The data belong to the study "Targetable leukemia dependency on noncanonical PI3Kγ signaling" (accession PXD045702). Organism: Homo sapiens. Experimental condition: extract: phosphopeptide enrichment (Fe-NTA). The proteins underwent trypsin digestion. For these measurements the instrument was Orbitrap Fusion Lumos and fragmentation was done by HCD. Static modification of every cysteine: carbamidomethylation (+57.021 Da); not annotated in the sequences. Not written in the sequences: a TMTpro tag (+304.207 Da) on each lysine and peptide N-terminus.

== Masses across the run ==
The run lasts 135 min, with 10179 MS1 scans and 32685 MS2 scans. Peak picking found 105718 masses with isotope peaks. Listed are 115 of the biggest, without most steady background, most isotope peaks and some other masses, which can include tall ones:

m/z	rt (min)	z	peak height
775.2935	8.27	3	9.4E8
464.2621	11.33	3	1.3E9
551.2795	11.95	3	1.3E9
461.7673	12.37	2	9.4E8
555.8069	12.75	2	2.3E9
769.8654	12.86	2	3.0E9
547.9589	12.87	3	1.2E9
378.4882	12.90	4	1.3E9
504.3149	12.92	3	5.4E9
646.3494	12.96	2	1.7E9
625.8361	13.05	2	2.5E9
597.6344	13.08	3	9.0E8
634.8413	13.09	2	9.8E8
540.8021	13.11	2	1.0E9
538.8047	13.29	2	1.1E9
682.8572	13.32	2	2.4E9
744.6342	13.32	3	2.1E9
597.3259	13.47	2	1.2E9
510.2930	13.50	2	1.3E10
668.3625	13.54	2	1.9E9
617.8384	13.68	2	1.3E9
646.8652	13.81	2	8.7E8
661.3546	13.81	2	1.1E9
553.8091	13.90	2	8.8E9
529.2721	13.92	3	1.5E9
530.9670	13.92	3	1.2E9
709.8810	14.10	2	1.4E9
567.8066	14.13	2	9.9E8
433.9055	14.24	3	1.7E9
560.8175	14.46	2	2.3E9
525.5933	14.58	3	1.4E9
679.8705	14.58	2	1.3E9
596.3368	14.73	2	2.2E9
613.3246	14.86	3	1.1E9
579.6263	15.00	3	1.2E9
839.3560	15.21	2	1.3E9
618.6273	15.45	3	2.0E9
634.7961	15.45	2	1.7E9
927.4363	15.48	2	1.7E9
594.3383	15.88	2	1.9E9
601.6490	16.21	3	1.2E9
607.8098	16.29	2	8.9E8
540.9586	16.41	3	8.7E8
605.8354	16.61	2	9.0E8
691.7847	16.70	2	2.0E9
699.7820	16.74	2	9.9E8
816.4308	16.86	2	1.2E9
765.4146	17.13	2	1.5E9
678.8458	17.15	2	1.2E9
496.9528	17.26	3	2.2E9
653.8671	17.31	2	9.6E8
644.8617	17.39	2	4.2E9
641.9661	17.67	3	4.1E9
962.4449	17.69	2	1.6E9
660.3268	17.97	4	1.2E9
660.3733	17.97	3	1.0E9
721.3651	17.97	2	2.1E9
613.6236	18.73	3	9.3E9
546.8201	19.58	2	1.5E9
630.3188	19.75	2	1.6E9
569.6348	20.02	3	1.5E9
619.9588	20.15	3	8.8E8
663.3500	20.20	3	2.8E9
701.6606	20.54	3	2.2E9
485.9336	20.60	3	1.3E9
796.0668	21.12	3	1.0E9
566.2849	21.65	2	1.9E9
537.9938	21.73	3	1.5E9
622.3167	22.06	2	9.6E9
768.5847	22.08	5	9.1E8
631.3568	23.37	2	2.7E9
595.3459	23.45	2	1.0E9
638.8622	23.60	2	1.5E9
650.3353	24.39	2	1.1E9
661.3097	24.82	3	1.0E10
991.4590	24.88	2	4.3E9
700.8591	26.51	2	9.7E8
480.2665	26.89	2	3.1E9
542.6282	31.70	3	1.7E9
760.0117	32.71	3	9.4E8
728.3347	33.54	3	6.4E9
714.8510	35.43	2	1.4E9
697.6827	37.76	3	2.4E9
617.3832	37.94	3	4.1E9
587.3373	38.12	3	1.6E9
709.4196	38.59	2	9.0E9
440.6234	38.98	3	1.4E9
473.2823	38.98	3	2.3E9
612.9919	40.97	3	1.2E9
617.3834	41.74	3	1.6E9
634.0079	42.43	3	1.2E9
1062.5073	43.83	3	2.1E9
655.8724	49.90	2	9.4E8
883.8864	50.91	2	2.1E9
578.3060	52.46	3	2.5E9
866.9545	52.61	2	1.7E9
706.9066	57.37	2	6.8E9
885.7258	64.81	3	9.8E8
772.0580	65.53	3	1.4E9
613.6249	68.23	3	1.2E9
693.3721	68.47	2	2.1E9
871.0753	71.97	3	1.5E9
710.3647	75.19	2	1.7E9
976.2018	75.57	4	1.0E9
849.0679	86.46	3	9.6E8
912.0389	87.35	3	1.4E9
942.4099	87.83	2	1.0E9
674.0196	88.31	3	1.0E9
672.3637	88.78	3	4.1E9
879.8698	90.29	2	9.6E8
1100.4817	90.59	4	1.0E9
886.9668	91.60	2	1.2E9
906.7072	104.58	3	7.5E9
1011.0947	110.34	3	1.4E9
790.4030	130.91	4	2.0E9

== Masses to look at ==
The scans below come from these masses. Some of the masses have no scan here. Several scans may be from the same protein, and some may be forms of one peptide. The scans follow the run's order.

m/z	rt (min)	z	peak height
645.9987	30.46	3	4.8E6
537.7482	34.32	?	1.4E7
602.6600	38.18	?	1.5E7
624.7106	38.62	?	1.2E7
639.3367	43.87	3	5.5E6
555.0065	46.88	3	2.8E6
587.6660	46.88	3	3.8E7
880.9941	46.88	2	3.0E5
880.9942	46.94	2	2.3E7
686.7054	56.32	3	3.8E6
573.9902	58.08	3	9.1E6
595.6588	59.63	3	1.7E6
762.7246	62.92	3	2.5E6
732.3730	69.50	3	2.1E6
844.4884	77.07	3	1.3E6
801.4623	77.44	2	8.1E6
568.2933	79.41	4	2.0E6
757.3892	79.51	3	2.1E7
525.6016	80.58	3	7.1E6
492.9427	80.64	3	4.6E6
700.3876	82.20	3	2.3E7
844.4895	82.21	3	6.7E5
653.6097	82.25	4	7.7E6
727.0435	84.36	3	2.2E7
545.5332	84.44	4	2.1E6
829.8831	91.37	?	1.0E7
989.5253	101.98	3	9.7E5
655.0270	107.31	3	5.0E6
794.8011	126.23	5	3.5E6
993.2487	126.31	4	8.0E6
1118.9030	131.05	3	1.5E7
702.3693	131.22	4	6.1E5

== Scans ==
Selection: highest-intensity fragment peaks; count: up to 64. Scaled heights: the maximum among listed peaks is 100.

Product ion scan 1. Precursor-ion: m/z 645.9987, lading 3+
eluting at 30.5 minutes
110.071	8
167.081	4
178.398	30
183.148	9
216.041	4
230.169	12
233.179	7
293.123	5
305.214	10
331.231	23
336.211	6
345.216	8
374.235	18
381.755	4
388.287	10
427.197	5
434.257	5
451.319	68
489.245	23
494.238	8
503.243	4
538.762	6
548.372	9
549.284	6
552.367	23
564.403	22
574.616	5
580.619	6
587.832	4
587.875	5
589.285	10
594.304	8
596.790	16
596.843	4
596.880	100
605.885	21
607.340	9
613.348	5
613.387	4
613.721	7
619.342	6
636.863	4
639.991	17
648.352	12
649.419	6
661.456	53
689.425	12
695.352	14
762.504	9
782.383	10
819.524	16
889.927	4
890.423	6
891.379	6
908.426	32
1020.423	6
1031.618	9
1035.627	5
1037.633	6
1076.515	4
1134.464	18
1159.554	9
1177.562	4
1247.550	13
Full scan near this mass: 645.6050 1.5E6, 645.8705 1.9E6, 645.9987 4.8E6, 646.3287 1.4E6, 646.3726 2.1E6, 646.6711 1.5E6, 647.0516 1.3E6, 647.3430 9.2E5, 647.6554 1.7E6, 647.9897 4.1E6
Top candidate: EDVY(+79.97)ENLHTK
Confidence: probable, 95%
Ions assigned: 451.319 -> y1, 552.367 -> y2, 689.425 -> y3, 345.216 -> y3(2+), 434.257 -> b1, 549.284 -> b2, 648.352 -> b3, 891.379 -> b4, 1020.423 -> b5, 1134.464 -> b6, 1247.550 -> b7, 336.211 -> y3-H2O(2+), 639.991 -> prec-H2O(3+), 494.238 -> internal-ENLH, 110.071 -> imm(H), 216.041 -> imm(Y(ph)), 305.214 -> whole tag
Probably co-isolated: SSDTSGS(+79.97)PATPLK (3+, m/z 646.00): 564.403 -> y2, 594.304 -> b3, 661.456 -> y3, 695.352 -> b4, 762.504 -> y4, 782.383 -> b5

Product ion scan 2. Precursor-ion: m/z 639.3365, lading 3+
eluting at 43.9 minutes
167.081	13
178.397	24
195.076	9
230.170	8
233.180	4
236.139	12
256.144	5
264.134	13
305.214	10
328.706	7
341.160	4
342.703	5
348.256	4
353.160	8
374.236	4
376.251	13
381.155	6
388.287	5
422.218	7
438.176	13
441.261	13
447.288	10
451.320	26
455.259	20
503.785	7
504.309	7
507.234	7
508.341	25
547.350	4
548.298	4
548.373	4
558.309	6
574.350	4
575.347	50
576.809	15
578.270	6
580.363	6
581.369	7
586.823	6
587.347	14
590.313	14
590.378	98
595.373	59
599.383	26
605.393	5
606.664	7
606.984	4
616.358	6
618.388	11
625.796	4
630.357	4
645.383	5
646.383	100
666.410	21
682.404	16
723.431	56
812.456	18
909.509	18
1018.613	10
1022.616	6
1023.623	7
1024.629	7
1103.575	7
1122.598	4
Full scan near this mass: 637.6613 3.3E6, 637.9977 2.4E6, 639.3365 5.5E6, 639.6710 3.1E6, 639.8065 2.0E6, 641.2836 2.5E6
Top candidate: AAQAPS(+79.97)PWGASGK
Confidence: secure, 99%
Ions assigned: 451.320 -> y1, 508.341 -> y2, 595.373 -> y3, 666.410 -> y4, 723.431 -> y5, 909.509 -> y6, 455.259 -> y6(2+), 503.785 -> y7(2+), 376.251 -> b1, 447.288 -> b2, 575.347 -> b3, 646.383 -> b4, 586.823 -> y9-H3PO4(2+), 812.456 -> b6-H3PO4, 348.256 -> a1, 547.350 -> a3, 618.388 -> a4, 341.160 -> internal-PWG, 305.214 -> whole tag

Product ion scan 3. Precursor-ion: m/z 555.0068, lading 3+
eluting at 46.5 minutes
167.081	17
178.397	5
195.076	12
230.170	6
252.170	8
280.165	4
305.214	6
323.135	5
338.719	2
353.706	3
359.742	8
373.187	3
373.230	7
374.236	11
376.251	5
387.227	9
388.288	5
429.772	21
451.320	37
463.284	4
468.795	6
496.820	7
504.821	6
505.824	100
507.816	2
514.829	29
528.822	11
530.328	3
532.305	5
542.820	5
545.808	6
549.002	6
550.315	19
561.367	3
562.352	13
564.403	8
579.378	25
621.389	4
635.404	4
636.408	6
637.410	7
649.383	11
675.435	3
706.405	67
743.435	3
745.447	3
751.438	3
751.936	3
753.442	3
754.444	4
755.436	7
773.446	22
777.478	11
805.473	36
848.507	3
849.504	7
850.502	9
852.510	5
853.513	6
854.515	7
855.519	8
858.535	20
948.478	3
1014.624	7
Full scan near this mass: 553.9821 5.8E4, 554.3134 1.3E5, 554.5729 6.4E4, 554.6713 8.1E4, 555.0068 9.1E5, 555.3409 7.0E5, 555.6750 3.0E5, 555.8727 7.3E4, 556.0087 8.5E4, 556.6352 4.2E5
Top candidate: ASSVGVLS(-18.01)PQK
Confidence: probable, 90%
Ions assigned: 451.320 -> y1, 579.378 -> y2, 338.719 -> y3(2+), 745.447 -> y4, 373.230 -> y4(2+), 858.535 -> y5, 429.772 -> y5(2+), 1014.624 -> y7, 507.816 -> y7(2+), 376.251 -> b1, 463.284 -> b2, 550.315 -> b3, 649.383 -> b4, 706.405 -> b5, 805.473 -> b6, 561.367 -> y2-H2O, 562.352 -> y2-NH3, 532.305 -> b3-H2O, 621.389 -> a4, 777.478 -> a6, 549.002 -> prec-H2O(3+), 167.081 -> internal-S(-18.01)P, 280.165 -> internal-LS(-18.01)P, 305.214 -> whole tag

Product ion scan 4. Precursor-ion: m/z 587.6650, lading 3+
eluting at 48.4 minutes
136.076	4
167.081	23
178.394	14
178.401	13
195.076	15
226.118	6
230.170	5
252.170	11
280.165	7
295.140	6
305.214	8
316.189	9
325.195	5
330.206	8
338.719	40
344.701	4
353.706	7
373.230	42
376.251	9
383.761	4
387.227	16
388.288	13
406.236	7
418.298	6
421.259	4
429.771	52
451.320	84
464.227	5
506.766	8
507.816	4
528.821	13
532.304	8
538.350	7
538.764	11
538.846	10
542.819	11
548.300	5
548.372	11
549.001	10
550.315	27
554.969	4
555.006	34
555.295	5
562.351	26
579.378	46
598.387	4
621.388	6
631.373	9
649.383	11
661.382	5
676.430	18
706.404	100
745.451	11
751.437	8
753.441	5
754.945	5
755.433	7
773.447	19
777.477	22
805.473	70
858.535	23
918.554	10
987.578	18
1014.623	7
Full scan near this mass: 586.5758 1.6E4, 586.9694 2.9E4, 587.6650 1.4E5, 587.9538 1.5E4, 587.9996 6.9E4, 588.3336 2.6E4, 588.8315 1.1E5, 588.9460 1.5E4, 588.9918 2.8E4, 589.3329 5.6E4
Against scan 3, the neutral mass is about 97.97 Da heavier. Shared peaks include scan 3's b1, b3, b4, b5, b6, y1, y2 and y3(2+).
Top candidate: ASSVGVLS(+79.97)PQK
Confidence: secure, 99%
Ions assigned: 451.320 -> y1, 579.378 -> y2, 676.430 -> y3, 338.719 -> y3(2+), 376.251 -> b1, 550.315 -> b3, 649.383 -> b4, 706.404 -> b5, 805.473 -> b6, 918.554 -> b7, 562.351 -> y2-NH3, 330.206 -> y3-NH3(2+), 745.451 -> y4-H3PO4, 373.230 -> y4-H3PO4(2+), 858.535 -> y5-H3PO4, 429.771 -> y5-H3PO4(2+), 1014.623 -> y7-H3PO4, 507.816 -> y7-H3PO4(2+), 532.304 -> b3-H2O, 631.373 -> b4-H2O, 987.578 -> b8-H3PO4, 621.388 -> a4, 777.477 -> a6, 555.006 -> prec-H3PO4(3+), 226.118 -> internal-PQ, 305.214 -> whole tag

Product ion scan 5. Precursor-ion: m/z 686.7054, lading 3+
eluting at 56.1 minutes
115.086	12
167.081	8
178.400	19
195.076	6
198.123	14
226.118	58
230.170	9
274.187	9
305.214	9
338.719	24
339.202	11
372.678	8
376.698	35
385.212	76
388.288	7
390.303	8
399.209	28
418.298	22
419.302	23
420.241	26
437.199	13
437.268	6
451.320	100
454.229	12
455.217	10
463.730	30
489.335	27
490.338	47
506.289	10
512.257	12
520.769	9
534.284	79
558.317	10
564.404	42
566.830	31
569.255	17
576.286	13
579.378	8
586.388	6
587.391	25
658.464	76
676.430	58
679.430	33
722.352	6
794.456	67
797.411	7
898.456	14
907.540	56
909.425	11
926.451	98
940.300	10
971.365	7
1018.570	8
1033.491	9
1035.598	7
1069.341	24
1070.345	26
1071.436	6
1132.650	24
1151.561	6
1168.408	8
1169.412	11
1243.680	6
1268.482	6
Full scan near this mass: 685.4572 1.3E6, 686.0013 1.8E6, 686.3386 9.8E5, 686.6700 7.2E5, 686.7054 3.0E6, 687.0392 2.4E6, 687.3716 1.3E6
Top candidate: DNPS(-18.01)PEPQLDDIK
Confidence: probable, 85%
Runners-up: something unlisted [outside chance, 15%]
Ions assigned: 451.320 -> y1, 564.404 -> y2, 679.430 -> y3, 794.456 -> y4, 907.540 -> y5, 1035.598 -> y6, 1132.650 -> y7, 566.830 -> y7(2+), 420.241 -> b1, 534.284 -> b2, 797.411 -> b5, 926.451 -> b6, 1151.561 -> b8, 1018.570 -> y6-NH3, 558.317 -> y7-NH3(2+), 1243.680 -> y8-H2O, 909.425 -> b6-NH3, 506.289 -> a2, 898.456 -> a6, 167.081 -> internal-PS(-18.01), 198.123 -> internal-PQ-CO, 226.118 -> internal-PQ, 339.202 -> internal-PQL, 454.229 -> internal-PQLD, 569.255 -> internal-PQLDD, 305.214 -> whole tag

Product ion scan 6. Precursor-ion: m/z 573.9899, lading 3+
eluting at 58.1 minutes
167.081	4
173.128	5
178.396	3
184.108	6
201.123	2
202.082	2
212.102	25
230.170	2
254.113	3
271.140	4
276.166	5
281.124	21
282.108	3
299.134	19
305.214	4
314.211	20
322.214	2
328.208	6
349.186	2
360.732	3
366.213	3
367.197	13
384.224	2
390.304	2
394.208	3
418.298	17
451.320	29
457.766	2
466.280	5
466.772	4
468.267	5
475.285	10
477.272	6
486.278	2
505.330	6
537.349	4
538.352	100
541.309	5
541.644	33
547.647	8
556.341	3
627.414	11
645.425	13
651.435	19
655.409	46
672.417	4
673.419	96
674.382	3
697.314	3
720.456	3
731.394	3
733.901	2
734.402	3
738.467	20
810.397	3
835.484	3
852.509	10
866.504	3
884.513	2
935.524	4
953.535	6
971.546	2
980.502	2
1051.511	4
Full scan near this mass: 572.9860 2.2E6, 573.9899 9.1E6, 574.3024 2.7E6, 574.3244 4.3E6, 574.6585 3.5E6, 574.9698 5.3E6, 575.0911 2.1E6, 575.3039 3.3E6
Top candidate: ISS(+79.97)VPNSLSK
Confidence: secure, 98%
Ions assigned: 451.320 -> y1, 538.352 -> y2, 651.435 -> y3, 738.467 -> y4, 852.509 -> y5, 475.285 -> y6(2+), 418.298 -> b1, 505.330 -> b2, 720.456 -> y4-H2O, 360.732 -> y4-H2O(2+), 835.484 -> y5-NH3, 466.280 -> y6-H2O(2+), 466.772 -> y6-NH3(2+), 673.419 -> b4-H3PO4, 884.513 -> b6-H3PO4, 971.546 -> b7-H3PO4, 1051.511 -> b7-H2O, 390.304 -> a1, 173.128 -> internal-SL-CO, 184.108 -> internal-PN-CO, 201.123 -> internal-SL, 202.082 -> internal-NS, 212.102 -> internal-PN, 281.124 -> internal-PNS-H2O, 299.134 -> internal-PNS, 305.214 -> whole tag

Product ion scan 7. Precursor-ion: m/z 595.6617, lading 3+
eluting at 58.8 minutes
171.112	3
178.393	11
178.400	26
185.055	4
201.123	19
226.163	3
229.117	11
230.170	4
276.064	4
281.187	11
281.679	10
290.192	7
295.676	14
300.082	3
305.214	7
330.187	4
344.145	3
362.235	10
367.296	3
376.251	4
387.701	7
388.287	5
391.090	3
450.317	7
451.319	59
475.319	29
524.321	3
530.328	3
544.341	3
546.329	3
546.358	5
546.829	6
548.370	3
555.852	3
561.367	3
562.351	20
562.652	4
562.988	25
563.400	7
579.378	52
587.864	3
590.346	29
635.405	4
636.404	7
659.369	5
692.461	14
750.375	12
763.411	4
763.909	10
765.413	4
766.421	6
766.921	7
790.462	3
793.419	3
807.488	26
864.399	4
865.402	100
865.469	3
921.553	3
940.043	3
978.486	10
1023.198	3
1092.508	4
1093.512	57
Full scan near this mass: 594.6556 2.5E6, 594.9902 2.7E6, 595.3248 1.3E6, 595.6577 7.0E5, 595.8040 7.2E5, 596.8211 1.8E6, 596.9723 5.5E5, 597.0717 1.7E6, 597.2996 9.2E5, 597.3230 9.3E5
Top candidate: GLDCDIDIQK
Confidence: secure, 99%
Ions assigned: 451.319 -> y1, 226.163 -> y1(2+), 579.378 -> y2, 290.192 -> y2(2+), 692.461 -> y3, 807.488 -> y4, 362.235 -> b1, 475.319 -> b2, 590.346 -> b3, 750.375 -> b4, 865.402 -> b5, 978.486 -> b6, 1093.512 -> b7, 561.367 -> y2-H2O, 281.679 -> y2-NH3(2+), 790.462 -> y4-NH3, 562.351 -> a3, 201.123 -> internal-LD-CO, 229.117 -> internal-LD, 276.064 -> internal-DC, 344.145 -> internal-DID, 391.090 -> internal-DCD, 305.214 -> whole tag

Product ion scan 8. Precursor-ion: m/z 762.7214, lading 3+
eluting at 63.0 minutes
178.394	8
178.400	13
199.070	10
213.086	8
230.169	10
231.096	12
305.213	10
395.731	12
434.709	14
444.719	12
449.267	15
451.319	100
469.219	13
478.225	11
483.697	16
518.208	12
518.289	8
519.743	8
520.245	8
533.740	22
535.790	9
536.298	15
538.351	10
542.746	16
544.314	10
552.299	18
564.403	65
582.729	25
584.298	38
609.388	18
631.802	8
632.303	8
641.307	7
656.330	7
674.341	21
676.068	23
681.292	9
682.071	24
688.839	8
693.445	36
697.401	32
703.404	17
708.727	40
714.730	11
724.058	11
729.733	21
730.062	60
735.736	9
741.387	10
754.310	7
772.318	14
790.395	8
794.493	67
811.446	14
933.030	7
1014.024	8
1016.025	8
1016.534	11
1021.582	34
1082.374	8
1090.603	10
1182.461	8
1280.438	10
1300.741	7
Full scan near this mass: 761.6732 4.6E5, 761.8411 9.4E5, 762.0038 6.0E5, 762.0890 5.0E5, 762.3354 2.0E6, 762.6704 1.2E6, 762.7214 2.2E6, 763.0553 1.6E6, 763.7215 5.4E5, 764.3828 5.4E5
Top candidate: M(+15.99)LRS(+79.97)PIS(+79.97)PLSDASK
Confidence: secure, 99%
Ions assigned: 451.319 -> y1, 538.351 -> y2, 609.388 -> y3, 811.446 -> y5, 1021.582 -> y7, 444.719 -> b4(2+), 1090.603 -> y8-H3PO4, 1300.741 -> y10-H3PO4, 395.731 -> b4-H3PO4(2+), 584.298 -> b7-H3PO4(2+), 790.395 -> b11-H3PO4(2+), 693.445 -> a3, 730.062 -> prec-H3PO4(3+), 741.387 -> prec-CH4SO(3+), 305.213 -> whole tag

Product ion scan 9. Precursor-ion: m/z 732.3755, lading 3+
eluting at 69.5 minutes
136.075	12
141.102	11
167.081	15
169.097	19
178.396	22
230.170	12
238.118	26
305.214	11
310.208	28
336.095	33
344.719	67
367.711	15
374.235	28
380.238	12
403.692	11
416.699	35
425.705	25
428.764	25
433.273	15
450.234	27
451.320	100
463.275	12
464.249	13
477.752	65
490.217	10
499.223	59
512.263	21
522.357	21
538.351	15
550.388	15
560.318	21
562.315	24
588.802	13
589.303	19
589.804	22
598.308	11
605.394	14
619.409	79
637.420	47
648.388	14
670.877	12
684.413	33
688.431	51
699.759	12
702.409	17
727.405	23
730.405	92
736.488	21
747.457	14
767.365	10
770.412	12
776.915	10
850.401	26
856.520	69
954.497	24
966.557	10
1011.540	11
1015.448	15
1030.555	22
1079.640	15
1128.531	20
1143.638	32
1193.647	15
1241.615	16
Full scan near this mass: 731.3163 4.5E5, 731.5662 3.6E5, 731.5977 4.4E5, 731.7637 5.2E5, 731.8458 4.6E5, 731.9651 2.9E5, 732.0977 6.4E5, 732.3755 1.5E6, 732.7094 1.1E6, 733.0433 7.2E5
Top candidate: S(+79.97)PPTTM(+15.99)LLPAS(+79.97)PAK
Confidence: secure, 98%
Ions assigned: 451.320 -> y1, 522.357 -> y2, 619.409 -> y3, 310.208 -> y3(2+), 954.497 -> y6, 477.752 -> y6(2+), 767.365 -> b4, 1015.448 -> b6, 1128.531 -> b7, 1241.615 -> b8, 688.431 -> y4-H3PO4, 344.719 -> y4-H3PO4(2+), 380.238 -> y5-H3PO4(2+), 856.520 -> y6-H3PO4, 428.764 -> y6-H3PO4(2+), 850.401 -> b5-H2O, 1030.555 -> b7-H3PO4, 1143.638 -> b8-H3PO4, 141.102 -> internal-PA-CO, 169.097 -> internal-PA, 336.095 -> internal-PAS(+79.97), 305.214 -> whole tag

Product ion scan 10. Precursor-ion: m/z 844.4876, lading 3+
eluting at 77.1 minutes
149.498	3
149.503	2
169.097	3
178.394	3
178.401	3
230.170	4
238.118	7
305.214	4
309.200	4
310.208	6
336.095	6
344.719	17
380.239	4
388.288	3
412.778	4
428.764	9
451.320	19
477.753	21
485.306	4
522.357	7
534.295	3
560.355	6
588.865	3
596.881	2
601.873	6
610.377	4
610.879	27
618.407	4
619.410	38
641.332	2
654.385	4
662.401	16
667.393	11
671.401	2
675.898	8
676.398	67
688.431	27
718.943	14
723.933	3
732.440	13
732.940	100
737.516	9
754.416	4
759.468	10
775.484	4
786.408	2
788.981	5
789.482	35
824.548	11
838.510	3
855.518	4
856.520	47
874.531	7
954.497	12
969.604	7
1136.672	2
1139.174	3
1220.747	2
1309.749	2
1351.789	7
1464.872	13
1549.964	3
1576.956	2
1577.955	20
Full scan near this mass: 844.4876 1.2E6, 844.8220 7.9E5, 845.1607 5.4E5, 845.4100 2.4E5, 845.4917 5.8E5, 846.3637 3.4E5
Relative to scan 9, the neutral mass is about 336.34 Da heavier. Recurring here: scan 9's y1, y2, y3, y3(2+), y6 and y6(2+). Moved by the same mass: scan 9's b6 to 1351.789 (b7 here), b7 to 1464.872 (b8 here), b8 to 1577.955 (b9 here).
Top candidate: KSPPTTMLLPAS(+79.97)PAK
Confidence: secure, 99%
Ions assigned: 451.320 -> y1, 522.357 -> y2, 619.410 -> y3, 310.208 -> y3(2+), 786.408 -> y4, 954.497 -> y6, 477.753 -> y6(2+), 534.295 -> y7(2+), 737.516 -> b1, 824.548 -> b2, 412.778 -> b2(2+), 560.355 -> b5(2+), 1220.747 -> b6, 610.879 -> b6(2+), 1351.789 -> b7, 676.398 -> b7(2+), 1464.872 -> b8, 732.940 -> b8(2+), 1577.955 -> b9, 789.482 -> b9(2+), 688.431 -> y4-H3PO4, 344.719 -> y4-H3PO4(2+), 759.468 -> y5-H3PO4, 380.239 -> y5-H3PO4(2+), 856.520 -> y6-H3PO4, 428.764 -> y6-H3PO4(2+), 969.604 -> y7-H3PO4, 485.306 -> y7-H3PO4(2+), 601.873 -> b6-H2O(2+), 667.393 -> b7-H2O(2+), 723.933 -> b8-H2O(2+), 1549.964 -> a9, 169.097 -> internal-PA, 336.095 -> internal-PAS(+79.97), 641.332 -> internal-PPTTML, 305.214 -> whole tag

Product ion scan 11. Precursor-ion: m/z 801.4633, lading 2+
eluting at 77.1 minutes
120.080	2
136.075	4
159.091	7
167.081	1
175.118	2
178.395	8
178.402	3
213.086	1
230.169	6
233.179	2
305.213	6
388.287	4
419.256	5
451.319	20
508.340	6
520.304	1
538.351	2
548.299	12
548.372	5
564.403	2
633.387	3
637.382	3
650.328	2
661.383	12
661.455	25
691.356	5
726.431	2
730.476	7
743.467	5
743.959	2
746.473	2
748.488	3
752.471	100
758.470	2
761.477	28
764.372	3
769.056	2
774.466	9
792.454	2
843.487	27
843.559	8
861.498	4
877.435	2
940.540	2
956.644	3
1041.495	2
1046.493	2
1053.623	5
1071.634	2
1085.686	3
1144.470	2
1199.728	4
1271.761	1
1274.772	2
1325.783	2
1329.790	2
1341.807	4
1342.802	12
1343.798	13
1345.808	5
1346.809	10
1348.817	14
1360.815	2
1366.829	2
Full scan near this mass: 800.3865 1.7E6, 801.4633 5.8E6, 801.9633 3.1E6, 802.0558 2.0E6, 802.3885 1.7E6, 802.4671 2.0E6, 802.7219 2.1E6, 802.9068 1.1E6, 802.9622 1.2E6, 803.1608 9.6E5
Top candidate: NELLS(+79.97)PLK
Confidence: secure, 99%
Ions assigned: 451.319 -> y1, 564.403 -> y2, 661.455 -> y3, 419.256 -> b1, 548.299 -> b2, 661.383 -> b3, 774.466 -> b4, 730.476 -> y4-H3PO4, 843.559 -> y5-H3PO4, 956.644 -> y6-H3PO4, 1085.686 -> y7-H3PO4, 843.487 -> b5-H3PO4, 940.540 -> b6-H3PO4, 1053.623 -> b7-H3PO4, 520.304 -> a2, 633.387 -> a3, 746.473 -> a4, 752.471 -> prec-H3PO4(2+), 792.454 -> prec-H2O(2+), 305.213 -> whole tag

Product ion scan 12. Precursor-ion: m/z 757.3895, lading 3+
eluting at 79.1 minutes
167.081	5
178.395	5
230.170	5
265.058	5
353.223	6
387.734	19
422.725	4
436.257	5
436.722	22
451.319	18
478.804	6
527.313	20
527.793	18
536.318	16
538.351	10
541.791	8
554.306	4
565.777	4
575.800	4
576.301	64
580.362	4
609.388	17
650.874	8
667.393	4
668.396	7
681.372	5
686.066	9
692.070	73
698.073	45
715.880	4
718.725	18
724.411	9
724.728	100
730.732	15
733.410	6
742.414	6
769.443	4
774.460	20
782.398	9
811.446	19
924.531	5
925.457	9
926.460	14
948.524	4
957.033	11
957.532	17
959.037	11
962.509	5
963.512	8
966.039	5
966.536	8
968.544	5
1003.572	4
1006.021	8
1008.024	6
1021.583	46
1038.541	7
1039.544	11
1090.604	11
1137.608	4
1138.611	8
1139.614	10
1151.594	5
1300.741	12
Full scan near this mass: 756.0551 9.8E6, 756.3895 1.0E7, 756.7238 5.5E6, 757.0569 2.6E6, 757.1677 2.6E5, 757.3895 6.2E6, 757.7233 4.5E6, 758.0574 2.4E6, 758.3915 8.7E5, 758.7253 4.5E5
Against scan 8, this peptide measures about 16.00 Da lighter. The peaks in common include that scan's y1, y2, y3, y5 and y7. Moved by the same mass, divided by the ion's charge: scan 8's b4(2+) to 436.722.
Top candidate: MLRS(+79.97)PIS(+79.97)PLSDASK
Confidence: secure, 99%
Ions assigned: 451.319 -> y1, 538.351 -> y2, 609.388 -> y3, 724.411 -> y4, 811.446 -> y5, 924.531 -> y6, 1021.583 -> y7, 436.257 -> b1, 353.223 -> b3(2+), 436.722 -> b4(2+), 541.791 -> b6(2+), 1003.572 -> y7-H2O, 1090.604 -> y8-H3PO4, 1300.741 -> y10-H3PO4, 650.874 -> y10-H3PO4(2+), 774.460 -> b4-H3PO4, 387.734 -> b4-H3PO4(2+), 1151.594 -> b7-H3PO4, 576.301 -> b7-H3PO4(2+), 681.372 -> b9-H3PO4(2+), 782.398 -> b11-H3PO4(2+), 724.728 -> prec-H3PO4(3+), 265.058 -> internal-S(+79.97)P

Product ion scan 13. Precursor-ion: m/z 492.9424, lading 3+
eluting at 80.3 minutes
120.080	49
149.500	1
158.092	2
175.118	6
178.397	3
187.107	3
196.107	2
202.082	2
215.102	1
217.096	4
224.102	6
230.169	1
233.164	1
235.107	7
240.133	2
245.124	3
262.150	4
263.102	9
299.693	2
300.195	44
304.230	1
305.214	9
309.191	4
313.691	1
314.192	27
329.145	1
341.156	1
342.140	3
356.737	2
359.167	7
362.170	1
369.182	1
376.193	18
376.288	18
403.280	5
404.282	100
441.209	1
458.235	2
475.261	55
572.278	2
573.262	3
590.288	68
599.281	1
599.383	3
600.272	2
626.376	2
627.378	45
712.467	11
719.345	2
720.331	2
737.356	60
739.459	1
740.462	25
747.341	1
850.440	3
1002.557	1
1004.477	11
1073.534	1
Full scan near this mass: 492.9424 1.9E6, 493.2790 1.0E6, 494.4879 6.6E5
Top candidate: VPS(-18.01)GIFDVNSR
Confidence: probable, 85%
Runners-up: something unlisted [outside chance, 15%]
Ions assigned: 175.118 -> y1, 262.150 -> y2, 376.193 -> y3, 475.261 -> y4, 590.288 -> y5, 737.356 -> y6, 369.182 -> y6(2+), 850.440 -> y7, 1073.534 -> y10, 404.282 -> b1, 627.378 -> b4, 740.462 -> b5, 1002.557 -> b7, 158.092 -> y1-NH3, 245.124 -> y2-NH3, 359.167 -> y3-NH3, 458.235 -> y4-NH3, 572.278 -> y5-H2O, 573.262 -> y5-NH3, 719.345 -> y6-H2O, 720.331 -> y6-NH3, 376.288 -> a1, 599.383 -> a4, 712.467 -> a5, 187.107 -> internal-DV-CO, 202.082 -> internal-NS, 215.102 -> internal-DV, 224.102 -> internal-PS(-18.01)G, 235.107 -> internal-FD-CO, 240.133 -> internal-S(-18.01)GI, 263.102 -> internal-FD, 329.145 -> internal-DVN, 362.170 -> internal-FDV, 599.281 -> internal-PS(-18.01)GIFD, 120.080 -> imm(F), 305.214 -> whole tag

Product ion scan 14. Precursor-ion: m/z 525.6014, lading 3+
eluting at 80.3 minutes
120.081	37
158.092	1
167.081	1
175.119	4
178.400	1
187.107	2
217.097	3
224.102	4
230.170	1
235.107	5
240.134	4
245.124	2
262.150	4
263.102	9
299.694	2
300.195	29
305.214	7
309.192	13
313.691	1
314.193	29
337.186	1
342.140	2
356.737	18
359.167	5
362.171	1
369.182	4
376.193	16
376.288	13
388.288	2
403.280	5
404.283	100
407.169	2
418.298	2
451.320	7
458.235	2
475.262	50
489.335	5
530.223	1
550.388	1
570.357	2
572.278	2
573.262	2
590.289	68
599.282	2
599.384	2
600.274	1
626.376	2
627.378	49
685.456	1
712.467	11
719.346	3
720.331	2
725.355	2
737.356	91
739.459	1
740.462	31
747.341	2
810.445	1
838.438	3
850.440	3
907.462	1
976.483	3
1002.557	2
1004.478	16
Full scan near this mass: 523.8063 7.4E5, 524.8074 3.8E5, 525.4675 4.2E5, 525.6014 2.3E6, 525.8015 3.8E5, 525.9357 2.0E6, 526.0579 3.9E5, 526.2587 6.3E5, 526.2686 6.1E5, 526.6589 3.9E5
Against scan 13, this peptide measures about 97.98 Da heavier. Recurring here: that scan's y1, y2, y3, y4, y5, y6, y6(2+) and y7. Moved by the same mass: that scan's b4 to 725.355, b5 to 838.438.
Top candidate: VPS(+79.97)GIFDVNSR
Confidence: secure, 99%
Ions assigned: 175.119 -> y1, 262.150 -> y2, 376.193 -> y3, 475.262 -> y4, 590.289 -> y5, 737.356 -> y6, 369.182 -> y6(2+), 850.440 -> y7, 907.462 -> y8, 404.283 -> b1, 725.355 -> b4, 838.438 -> b5, 158.092 -> y1-NH3, 245.124 -> y2-NH3, 359.167 -> y3-NH3, 458.235 -> y4-NH3, 572.278 -> y5-H2O, 573.262 -> y5-NH3, 719.346 -> y6-H2O, 720.331 -> y6-NH3, 976.483 -> y9-H3PO4, 570.357 -> b3-H3PO4, 627.378 -> b4-H3PO4, 740.462 -> b5-H3PO4, 1002.557 -> b7-H3PO4, 376.288 -> a1, 810.445 -> a5, 235.107 -> internal-FD-CO, 263.102 -> internal-FD, 362.171 -> internal-FDV, 120.081 -> imm(F), 305.214 -> whole tag

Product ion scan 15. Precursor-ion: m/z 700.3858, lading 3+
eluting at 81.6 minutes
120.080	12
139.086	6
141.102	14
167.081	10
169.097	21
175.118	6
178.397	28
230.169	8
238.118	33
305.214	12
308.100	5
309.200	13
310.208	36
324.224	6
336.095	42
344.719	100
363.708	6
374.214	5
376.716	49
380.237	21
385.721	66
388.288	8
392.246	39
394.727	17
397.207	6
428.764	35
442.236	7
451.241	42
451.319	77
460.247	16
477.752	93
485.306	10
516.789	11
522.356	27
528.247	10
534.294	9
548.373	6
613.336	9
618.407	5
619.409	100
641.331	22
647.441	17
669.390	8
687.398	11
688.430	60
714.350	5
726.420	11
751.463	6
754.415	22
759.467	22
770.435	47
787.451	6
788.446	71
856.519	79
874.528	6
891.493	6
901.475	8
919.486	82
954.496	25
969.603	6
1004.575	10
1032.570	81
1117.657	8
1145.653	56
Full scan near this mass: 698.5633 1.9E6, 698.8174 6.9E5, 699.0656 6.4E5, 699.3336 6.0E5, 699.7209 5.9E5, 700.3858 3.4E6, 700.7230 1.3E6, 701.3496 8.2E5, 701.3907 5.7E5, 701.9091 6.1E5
Compared with scan 9, the neutral mass is about 95.97 Da lighter. Shared peaks include scan 9's y1, y2, y3, y3(2+), y6 and y6(2+). Shifted by that mass: scan 9's b6 to 919.486, b7 to 1032.570, b8 to 1145.653.
Top candidate: SPPTTMLLPAS(+79.97)PAK
Confidence: secure, 99%
Ions assigned: 451.319 -> y1, 522.356 -> y2, 619.409 -> y3, 310.208 -> y3(2+), 954.496 -> y6, 477.752 -> y6(2+), 534.294 -> y7(2+), 392.246 -> b1, 687.398 -> b4, 788.446 -> b5, 919.486 -> b6, 1032.570 -> b7, 1145.653 -> b8, 688.430 -> y4-H3PO4, 344.719 -> y4-H3PO4(2+), 759.467 -> y5-H3PO4, 380.237 -> y5-H3PO4(2+), 856.519 -> y6-H3PO4, 428.764 -> y6-H3PO4(2+), 969.603 -> y7-H3PO4, 485.306 -> y7-H3PO4(2+), 669.390 -> b4-H2O, 770.435 -> b5-H2O, 901.475 -> b6-H2O, 891.493 -> a6, 1004.575 -> a7, 1117.657 -> a8, 141.102 -> internal-PA-CO, 169.097 -> internal-PA, 336.095 -> internal-PAS(+79.97), 397.207 -> internal-PPTT, 528.247 -> internal-PPTTM, 641.331 -> internal-PPTTML, 305.214 -> whole tag

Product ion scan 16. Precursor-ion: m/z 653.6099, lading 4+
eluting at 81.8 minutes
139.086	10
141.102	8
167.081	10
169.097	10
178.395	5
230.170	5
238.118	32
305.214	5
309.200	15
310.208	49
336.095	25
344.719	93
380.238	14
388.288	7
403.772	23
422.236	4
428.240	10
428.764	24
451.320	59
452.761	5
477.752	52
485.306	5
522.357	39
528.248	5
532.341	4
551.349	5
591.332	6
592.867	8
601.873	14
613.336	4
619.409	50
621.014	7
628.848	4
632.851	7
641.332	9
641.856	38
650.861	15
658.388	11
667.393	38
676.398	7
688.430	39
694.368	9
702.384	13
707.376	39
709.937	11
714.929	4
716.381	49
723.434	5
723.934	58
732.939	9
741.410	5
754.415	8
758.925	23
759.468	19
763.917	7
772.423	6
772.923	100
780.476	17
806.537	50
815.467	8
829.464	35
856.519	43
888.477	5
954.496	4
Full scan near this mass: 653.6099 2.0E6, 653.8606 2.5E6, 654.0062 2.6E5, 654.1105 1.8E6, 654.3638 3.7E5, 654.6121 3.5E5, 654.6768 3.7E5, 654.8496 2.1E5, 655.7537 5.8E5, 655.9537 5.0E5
Against scan 10, this peptide measures about 79.97 Da heavier. Recurring here: scan 10's y1, y2, y3, y3(2+), y6 and y6(2+). Shifted by that mass, divided by the ion's charge: that scan's b2(2+) to 452.761, b6(2+) to 650.861, b7(2+) to 716.381, b8(2+) to 772.923, b9(2+) to 829.464.
Top candidate: KS(+79.97)PPTTMLLPAS(+79.97)PAK
Confidence: secure, 99%
Ions assigned: 451.320 -> y1, 522.357 -> y2, 619.409 -> y3, 310.208 -> y3(2+), 954.496 -> y6, 477.752 -> y6(2+), 452.761 -> b2(2+), 650.861 -> b6(2+), 716.381 -> b7(2+), 772.923 -> b8(2+), 829.464 -> b9(2+), 688.430 -> y4-H3PO4, 344.719 -> y4-H3PO4(2+), 759.468 -> y5-H3PO4, 380.238 -> y5-H3PO4(2+), 856.519 -> y6-H3PO4, 428.764 -> y6-H3PO4(2+), 485.306 -> y7-H3PO4(2+), 806.537 -> b2-H3PO4, 403.772 -> b2-H3PO4(2+), 551.349 -> b5-H3PO4(2+), 591.332 -> b5-H2O(2+), 601.873 -> b6-H3PO4(2+), 641.856 -> b6-H2O(2+), 667.393 -> b7-H3PO4(2+), 707.376 -> b7-H2O(2+), 723.934 -> b8-H3PO4(2+), 763.917 -> b8-H2O(2+), 780.476 -> b9-H3PO4(2+), 141.102 -> internal-PA-CO, 169.097 -> internal-PA, 336.095 -> internal-PAS(+79.97), 528.248 -> internal-PPTTM, 641.332 -> internal-PPTTML, 305.214 -> whole tag

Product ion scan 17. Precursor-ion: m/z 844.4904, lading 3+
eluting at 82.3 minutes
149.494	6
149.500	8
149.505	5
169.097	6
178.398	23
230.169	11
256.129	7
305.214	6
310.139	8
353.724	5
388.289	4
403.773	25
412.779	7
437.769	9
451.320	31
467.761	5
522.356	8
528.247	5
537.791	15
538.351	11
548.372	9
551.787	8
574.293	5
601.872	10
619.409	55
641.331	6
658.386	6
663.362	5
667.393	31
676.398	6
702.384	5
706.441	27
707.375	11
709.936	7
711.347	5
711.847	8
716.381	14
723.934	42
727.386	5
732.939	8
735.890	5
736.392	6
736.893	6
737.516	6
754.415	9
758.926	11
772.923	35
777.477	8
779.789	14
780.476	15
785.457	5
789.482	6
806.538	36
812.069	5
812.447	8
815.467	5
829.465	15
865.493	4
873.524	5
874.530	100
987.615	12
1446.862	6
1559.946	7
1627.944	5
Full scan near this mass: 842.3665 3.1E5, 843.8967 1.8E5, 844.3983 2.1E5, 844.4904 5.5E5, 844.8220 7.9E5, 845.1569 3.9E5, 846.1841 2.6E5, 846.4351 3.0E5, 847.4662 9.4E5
The same precursor as scan 10, but 5 min later. A modification may sit on another residue here, which would move the fragments between the two sites. Shared peaks include that scan's b1, y1, y2 and y3.
Top candidate: KS(+79.97)PPTTMLLPASPAK
Confidence: secure, 98%
Ions assigned: 451.320 -> y1, 522.356 -> y2, 619.409 -> y3, 706.441 -> y4, 353.724 -> y4(2+), 777.477 -> y5, 874.530 -> y6, 437.769 -> y6(2+), 987.615 -> y7, 1627.944 -> y13, 737.516 -> b1, 716.381 -> b7(2+), 772.923 -> b8(2+), 829.465 -> b9(2+), 658.386 -> y10-NH3(2+), 806.538 -> b2-H3PO4, 403.773 -> b2-H3PO4(2+), 601.872 -> b6-H3PO4(2+), 667.393 -> b7-H3PO4(2+), 707.375 -> b7-H2O(2+), 1446.862 -> b8-H3PO4, 723.934 -> b8-H3PO4(2+), 1559.946 -> b9-H3PO4, 780.476 -> b9-H3PO4(2+), 169.097 -> internal-PA, 256.129 -> internal-PAS, 528.247 -> internal-PPTTM, 641.331 -> internal-PPTTML, 305.214 -> whole tag

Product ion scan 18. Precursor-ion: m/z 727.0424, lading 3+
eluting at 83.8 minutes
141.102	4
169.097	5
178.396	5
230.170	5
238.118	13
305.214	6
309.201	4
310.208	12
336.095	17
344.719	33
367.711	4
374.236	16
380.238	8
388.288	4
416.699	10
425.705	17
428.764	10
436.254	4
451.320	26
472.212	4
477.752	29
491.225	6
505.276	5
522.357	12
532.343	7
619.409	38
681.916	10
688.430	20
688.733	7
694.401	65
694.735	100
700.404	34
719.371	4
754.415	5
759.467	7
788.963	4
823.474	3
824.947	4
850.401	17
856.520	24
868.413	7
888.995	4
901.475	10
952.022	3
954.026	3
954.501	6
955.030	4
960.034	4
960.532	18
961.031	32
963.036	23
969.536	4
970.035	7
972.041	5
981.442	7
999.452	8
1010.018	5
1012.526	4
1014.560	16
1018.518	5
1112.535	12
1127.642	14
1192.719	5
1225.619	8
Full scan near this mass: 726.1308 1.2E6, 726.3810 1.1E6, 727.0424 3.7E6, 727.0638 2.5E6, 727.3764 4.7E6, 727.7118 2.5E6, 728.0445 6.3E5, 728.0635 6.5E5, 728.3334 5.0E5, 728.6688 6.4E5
Against scan 15, this peptide measures about 79.97 Da heavier. Recurring here: scan 15's y1, y2, y3, y3(2+), y6 and y6(2+). Shifted by that mass: that scan's b1 to 472.212, b5 to 868.413, b6 to 999.452, b7 to 1112.535, b8 to 1225.619.
Top candidate: S(+79.97)PPTTMLLPAS(+79.97)PAK
Confidence: secure, 99%
Ions assigned: 451.320 -> y1, 522.357 -> y2, 619.409 -> y3, 310.208 -> y3(2+), 954.501 -> y6, 477.752 -> y6(2+), 472.212 -> b1, 868.413 -> b5, 999.452 -> b6, 1112.535 -> b7, 1225.619 -> b8, 688.430 -> y4-H3PO4, 344.719 -> y4-H3PO4(2+), 759.467 -> y5-H3PO4, 380.238 -> y5-H3PO4(2+), 856.520 -> y6-H3PO4, 428.764 -> y6-H3PO4(2+), 850.401 -> b5-H2O, 901.475 -> b6-H3PO4, 981.442 -> b6-H2O, 1014.560 -> b7-H3PO4, 1127.642 -> b8-H3PO4, 141.102 -> internal-PA-CO, 169.097 -> internal-PA, 336.095 -> internal-PAS(+79.97), 305.214 -> whole tag

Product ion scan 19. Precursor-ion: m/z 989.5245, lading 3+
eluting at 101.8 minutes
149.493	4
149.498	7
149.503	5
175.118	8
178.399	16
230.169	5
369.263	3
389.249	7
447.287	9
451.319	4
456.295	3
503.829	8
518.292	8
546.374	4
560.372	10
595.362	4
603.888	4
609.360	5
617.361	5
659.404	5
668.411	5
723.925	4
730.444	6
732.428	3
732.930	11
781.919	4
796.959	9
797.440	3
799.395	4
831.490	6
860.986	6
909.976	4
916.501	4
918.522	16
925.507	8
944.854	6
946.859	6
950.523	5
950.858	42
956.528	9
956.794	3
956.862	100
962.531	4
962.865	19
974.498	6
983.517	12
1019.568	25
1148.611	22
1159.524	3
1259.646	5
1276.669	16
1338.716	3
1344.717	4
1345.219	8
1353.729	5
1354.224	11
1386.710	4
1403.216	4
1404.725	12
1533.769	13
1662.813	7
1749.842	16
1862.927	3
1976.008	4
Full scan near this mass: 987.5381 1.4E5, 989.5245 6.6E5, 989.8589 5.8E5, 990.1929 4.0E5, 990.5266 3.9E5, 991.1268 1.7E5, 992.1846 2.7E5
Top candidate: KSS(+79.97)LLSEEQQETSTLVETIR
Confidence: uncertain, 55%
Runners-up: KS(+79.97)SLLSEEQQETSTLVETIR [uncertain, 40%]
Ions assigned, taking the likeliest candidate: 175.118 -> y1, 389.249 -> y3, 518.292 -> y4, 617.361 -> y5, 730.444 -> y6, 831.490 -> y7, 918.522 -> y8, 1019.568 -> y9, 1148.611 -> y10, 1276.669 -> y11, 1404.725 -> y12, 1533.769 -> y13, 1662.813 -> y14, 1749.842 -> y15, 1862.927 -> y16, 1976.008 -> y17, 369.263 -> b1(2+), 609.360 -> b5(2+), 781.919 -> b8(2+), 909.976 -> b10(2+), 974.498 -> b11(2+), 1259.646 -> y11-NH3, 1386.710 -> y12-H2O, 447.287 -> b3-H3PO4(2+), 503.829 -> b4-H3PO4(2+), 560.372 -> b5-H3PO4(2+), 603.888 -> b6-H3PO4(2+), 668.411 -> b7-H3PO4(2+), 732.930 -> b8-H3PO4(2+), 796.959 -> b9-H3PO4(2+), 860.986 -> b10-H3PO4(2+), 925.507 -> b11-H3PO4(2+), 956.862 -> prec-H3PO4(3+), 983.517 -> prec-H2O(3+)

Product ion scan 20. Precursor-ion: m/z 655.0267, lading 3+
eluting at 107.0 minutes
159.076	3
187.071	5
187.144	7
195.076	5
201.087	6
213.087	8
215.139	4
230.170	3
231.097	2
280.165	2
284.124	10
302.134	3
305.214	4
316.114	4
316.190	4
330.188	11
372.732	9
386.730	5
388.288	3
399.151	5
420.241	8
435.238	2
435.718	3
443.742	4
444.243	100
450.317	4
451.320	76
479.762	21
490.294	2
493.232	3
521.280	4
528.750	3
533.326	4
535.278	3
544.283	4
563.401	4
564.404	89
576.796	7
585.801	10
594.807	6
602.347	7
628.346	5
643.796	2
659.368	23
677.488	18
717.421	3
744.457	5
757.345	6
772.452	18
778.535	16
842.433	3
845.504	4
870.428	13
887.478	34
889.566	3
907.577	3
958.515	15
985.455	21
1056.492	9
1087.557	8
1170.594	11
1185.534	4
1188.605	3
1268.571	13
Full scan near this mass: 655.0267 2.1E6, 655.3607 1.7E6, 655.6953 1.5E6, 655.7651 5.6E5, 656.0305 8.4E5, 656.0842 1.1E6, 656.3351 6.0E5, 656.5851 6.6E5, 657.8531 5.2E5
Top candidate: DLS(+79.97)GLDAETLLK
Confidence: secure, 99%
Ions assigned: 451.320 -> y1, 564.404 -> y2, 677.488 -> y3, 778.535 -> y4, 907.577 -> y5, 420.241 -> b1, 533.326 -> b2, 757.345 -> b4, 870.428 -> b5, 985.455 -> b6, 1056.492 -> b7, 1185.534 -> b8, 889.566 -> y5-H2O, 602.347 -> b3-H3PO4, 659.368 -> b4-H3PO4, 772.452 -> b5-H3PO4, 887.478 -> b6-H3PO4, 958.515 -> b7-H3PO4, 1087.557 -> b8-H3PO4, 1188.605 -> b9-H3PO4, 1268.571 -> b9-H2O, 842.433 -> a5, 159.076 -> internal-DA-CO, 187.071 -> internal-DA, 187.144 -> internal-TL-CO, 201.087 -> internal-AE, 213.087 -> internal-ET-H2O, 215.139 -> internal-TL, 231.097 -> internal-ET, 284.124 -> internal-AET-H2O, 302.134 -> internal-AET, 316.114 -> internal-DAE, 305.214 -> whole tag

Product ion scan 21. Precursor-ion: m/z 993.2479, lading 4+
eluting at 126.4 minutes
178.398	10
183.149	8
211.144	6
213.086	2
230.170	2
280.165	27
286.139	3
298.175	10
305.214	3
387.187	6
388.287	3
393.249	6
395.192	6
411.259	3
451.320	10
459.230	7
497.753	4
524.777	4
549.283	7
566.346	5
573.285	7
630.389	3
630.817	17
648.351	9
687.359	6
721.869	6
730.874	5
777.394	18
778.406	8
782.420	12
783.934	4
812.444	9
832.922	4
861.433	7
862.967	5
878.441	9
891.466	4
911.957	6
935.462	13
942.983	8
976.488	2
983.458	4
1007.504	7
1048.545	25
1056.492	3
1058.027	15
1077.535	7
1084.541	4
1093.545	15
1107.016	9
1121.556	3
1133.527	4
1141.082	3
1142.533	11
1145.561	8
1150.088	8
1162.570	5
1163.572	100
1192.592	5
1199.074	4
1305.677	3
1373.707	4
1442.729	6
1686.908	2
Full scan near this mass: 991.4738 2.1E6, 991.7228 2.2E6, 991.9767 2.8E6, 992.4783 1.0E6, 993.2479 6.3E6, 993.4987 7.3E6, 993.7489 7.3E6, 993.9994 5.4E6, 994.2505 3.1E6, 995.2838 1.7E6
Top candidate: EDVETGLDPLSLLATECTGGKT(+79.97)PDSEDK
Confidence: secure, 98%
Ions assigned: 451.320 -> y1, 566.346 -> y2, 782.420 -> y4, 497.753 -> y6(2+), 832.922 -> y9(2+), 861.433 -> y10(2+), 911.957 -> y11(2+), 1056.492 -> y13(2+), 1107.016 -> y14(2+), 1142.533 -> y15(2+), 1199.074 -> y16(2+), 549.283 -> b2, 648.351 -> b3, 777.394 -> b4, 878.441 -> b5, 935.462 -> b6, 1048.545 -> b7, 1163.572 -> b8, 1373.707 -> b10, 1686.908 -> b13, 976.488 -> y6-H2O, 1077.535 -> y7-H3PO4, 783.934 -> y9-H3PO4(2+), 812.444 -> y10-H3PO4(2+), 862.967 -> y11-H3PO4(2+), 942.983 -> y12-H3PO4(2+), 983.458 -> y12-NH3(2+), 1007.504 -> y13-H3PO4(2+), 1058.027 -> y14-H3PO4(2+), 1093.545 -> y15-H3PO4(2+), 1133.527 -> y15-H2O(2+), 1150.088 -> y16-H3PO4(2+), 1145.561 -> b8-H2O, 1442.729 -> b11-H2O, 183.149 -> internal-PL-CO, 211.144 -> internal-PL, 213.086 -> internal-DP, 280.165 -> internal-PLS-H2O, 286.139 -> internal-GLD, 298.175 -> internal-PLS, 387.187 -> internal-VETG, 411.259 -> internal-PLSL, 305.214 -> whole tag

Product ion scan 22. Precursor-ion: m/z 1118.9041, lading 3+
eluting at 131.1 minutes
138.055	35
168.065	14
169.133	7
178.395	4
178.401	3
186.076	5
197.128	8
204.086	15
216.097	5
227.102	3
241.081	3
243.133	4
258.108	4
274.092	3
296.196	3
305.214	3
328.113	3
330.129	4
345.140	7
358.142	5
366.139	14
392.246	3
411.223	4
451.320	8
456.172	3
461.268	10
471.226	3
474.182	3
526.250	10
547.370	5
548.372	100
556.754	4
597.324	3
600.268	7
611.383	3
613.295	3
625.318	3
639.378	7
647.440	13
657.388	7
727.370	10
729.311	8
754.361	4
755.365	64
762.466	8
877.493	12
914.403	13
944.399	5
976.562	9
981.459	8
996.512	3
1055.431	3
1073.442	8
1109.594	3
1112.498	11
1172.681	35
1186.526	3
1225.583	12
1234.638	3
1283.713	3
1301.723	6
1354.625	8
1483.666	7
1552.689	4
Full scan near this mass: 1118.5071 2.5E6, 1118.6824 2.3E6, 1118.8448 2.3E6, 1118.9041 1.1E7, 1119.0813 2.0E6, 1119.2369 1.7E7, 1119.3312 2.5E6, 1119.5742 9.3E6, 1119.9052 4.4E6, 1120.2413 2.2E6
Top candidate: SS(+79.97)PVPEMLEESQELLEPVVDDVPK
Confidence: secure, 98%
Ions assigned: 451.320 -> y1, 548.372 -> y2, 647.440 -> y3, 762.466 -> y4, 877.493 -> y5, 976.562 -> y6, 1172.681 -> y8, 1301.723 -> y9, 392.246 -> b1, 755.365 -> b4, 981.459 -> b6, 1112.498 -> b7, 1225.583 -> b8, 1354.625 -> b9, 1483.666 -> b10, 1283.713 -> y9-H2O, 461.268 -> b2-H3PO4, 657.388 -> b4-H3PO4, 1552.689 -> b11-H2O, 727.370 -> a4, 169.133 -> internal-PV-CO, 197.128 -> internal-PV, 216.097 -> internal-SQ, 227.102 -> internal-PE, 243.133 -> internal-LE, 258.108 -> internal-QE, 296.196 -> internal-PVV, 330.129 -> internal-VDD, 345.140 -> internal-ESQ, 358.142 -> internal-PEM, 411.223 -> internal-PVVD, 471.226 -> internal-PEML, 474.182 -> internal-EESQ, 526.250 -> internal-PVVDD, 600.268 -> internal-PEMLE, 625.318 -> internal-PVVDDV, 729.311 -> internal-PEMLEE, 305.214 -> whole tag

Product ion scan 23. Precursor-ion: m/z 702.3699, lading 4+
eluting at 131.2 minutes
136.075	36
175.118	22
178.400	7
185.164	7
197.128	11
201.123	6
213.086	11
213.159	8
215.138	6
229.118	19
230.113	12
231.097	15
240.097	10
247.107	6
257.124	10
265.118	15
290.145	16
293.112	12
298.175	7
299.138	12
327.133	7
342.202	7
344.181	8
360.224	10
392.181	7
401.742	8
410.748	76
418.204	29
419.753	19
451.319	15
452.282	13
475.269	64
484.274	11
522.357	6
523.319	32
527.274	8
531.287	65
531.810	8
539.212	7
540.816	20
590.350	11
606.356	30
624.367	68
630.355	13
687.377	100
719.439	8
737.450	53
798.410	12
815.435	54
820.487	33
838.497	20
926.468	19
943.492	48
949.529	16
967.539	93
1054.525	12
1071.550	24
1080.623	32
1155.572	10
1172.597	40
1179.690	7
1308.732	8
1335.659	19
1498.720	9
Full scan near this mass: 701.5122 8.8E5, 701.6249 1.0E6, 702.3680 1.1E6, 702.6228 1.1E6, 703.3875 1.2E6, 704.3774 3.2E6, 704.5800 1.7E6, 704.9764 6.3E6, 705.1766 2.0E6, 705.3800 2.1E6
Top candidate: FATLTELVEYYTQQQGVLQDR
Confidence: secure, 99%
Ions assigned: 175.118 -> y1, 290.145 -> y2, 418.204 -> y3, 531.287 -> y4, 630.355 -> y5, 687.377 -> y6, 815.435 -> y7, 943.492 -> y8, 1071.550 -> y9, 1172.597 -> y10, 1335.659 -> y11, 1498.720 -> y12, 452.282 -> b1, 523.319 -> b2, 624.367 -> b3, 737.450 -> b4, 838.497 -> b5, 967.539 -> b6, 1080.623 -> b7, 1179.690 -> b8, 1308.732 -> b9, 798.410 -> y7-NH3, 926.468 -> y8-NH3, 1054.525 -> y9-NH3, 527.274 -> y9-H2O(2+), 1155.572 -> y10-NH3, 606.356 -> b3-H2O, 719.439 -> b4-H2O, 820.487 -> b5-H2O, 949.529 -> b6-H2O, 185.164 -> internal-LV-CO, 197.128 -> internal-TL-H2O, 201.123 -> internal-VE-CO, 213.086 -> internal-TE-H2O, 213.159 -> internal-LV, 215.138 -> internal-TL, 229.118 -> internal-VE, 230.113 -> internal-TQ, 231.097 -> internal-TE, 247.107 -> internal-YT-H2O, 257.124 -> internal-QQ, 265.118 -> internal-YT, 293.112 -> internal-EY, 299.138 -> internal-YY-CO, 327.133 -> internal-YY, 342.202 -> internal-ELV, 344.181 -> internal-LTE, 392.181 -> internal-VEY, 136.075 -> imm(Y)

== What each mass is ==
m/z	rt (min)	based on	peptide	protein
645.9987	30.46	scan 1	EDVY(+79.97)ENLHTK	PTPN6
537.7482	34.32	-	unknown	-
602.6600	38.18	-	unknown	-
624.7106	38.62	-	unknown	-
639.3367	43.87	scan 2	AAQAPS(+79.97)PWGASGK	AFF3
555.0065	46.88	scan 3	ASSVGVLS(-18.01)PQK	HMGXB4
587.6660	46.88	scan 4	ASSVGVLS(+79.97)PQK	HMGXB4
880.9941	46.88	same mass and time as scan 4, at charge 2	ASSVGVLS(+79.97)PQK	HMGXB4
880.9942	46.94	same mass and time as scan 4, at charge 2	ASSVGVLS(+79.97)PQK	HMGXB4
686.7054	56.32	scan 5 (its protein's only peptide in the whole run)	DNPS(-18.01)PEPQLDDIK	EAF1 (rests on one peptide)
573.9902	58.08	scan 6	ISS(+79.97)VPNSLSK	DENND4C
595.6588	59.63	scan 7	GLDCDIDIQK	PTPN6
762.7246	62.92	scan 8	M(+15.99)LRS(+79.97)PIS(+79.97)PLSDASK	AFF3
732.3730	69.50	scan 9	S(+79.97)PPTTM(+15.99)LLPAS(+79.97)PAK	HMGXB4
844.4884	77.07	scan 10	KSPPTTMLLPAS(+79.97)PAK	HMGXB4
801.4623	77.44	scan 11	NELLS(+79.97)PLK	AFF3
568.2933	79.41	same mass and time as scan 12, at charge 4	MLRS(+79.97)PIS(+79.97)PLSDASK	AFF3
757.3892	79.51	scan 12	MLRS(+79.97)PIS(+79.97)PLSDASK	AFF3
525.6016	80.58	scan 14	VPS(+79.97)GIFDVNSR	DENND4C
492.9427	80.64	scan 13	VPS(-18.01)GIFDVNSR	DENND4C
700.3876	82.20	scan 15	SPPTTMLLPAS(+79.97)PAK	HMGXB4
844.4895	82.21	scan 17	KS(+79.97)PPTTMLLPASPAK	HMGXB4
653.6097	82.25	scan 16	KS(+79.97)PPTTMLLPAS(+79.97)PAK	HMGXB4
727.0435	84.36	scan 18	S(+79.97)PPTTMLLPAS(+79.97)PAK	HMGXB4
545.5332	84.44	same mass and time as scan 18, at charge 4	S(+79.97)PPTTMLLPAS(+79.97)PAK	HMGXB4
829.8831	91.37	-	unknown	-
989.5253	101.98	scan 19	KSS(+79.97)LLSEEQQETSTLVETIR (site uncertain)	DENND4C
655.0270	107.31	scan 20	DLS(+79.97)GLDAETLLK	PTPN6
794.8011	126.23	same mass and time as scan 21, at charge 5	EDVETGLDPLSLLATECTGGKT(+79.97)PDSEDK	DENND4C
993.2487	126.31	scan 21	EDVETGLDPLSLLATECTGGKT(+79.97)PDSEDK	DENND4C
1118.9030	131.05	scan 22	SS(+79.97)PVPEMLEESQELLEPVVDDVPK	DENND4C
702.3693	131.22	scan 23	FATLTELVEYYTQQQGVLQDR	PTPN6

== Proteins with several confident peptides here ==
- Scans 1, 7, 20 and 23: 4 peptides of Tyrosine-protein phosphatase non-receptor type 6 (PTPN6, P29350). These scans cover residues 8-19, 69-89, 477-486 and 561-570 of its 595 residues.
- Scans 2, 8, 11 and 12: 3 peptides of AF4/FMR2 family member 3 (AFF3, P51826). These scans cover residues 751-758, 875-888 and 1100-1112 of its 1226 residues.
- Scans 3, 4, 9, 10, 15, 16, 17 and 18: 3 peptides of HMG domain-containing protein 4 (HMGXB4, Q9UGU5). These scans cover residues 490-515 of its 601 residues.
- Scans 6, 13, 14, 19, 21 and 22: 5 peptides of DENN domain-containing protein 4C (DENND4C, Q5VZ89). These scans cover residues 987-997, 1125-1148, 1195-1222, 1621-1630 and 1797-1816 of its 1909 residues.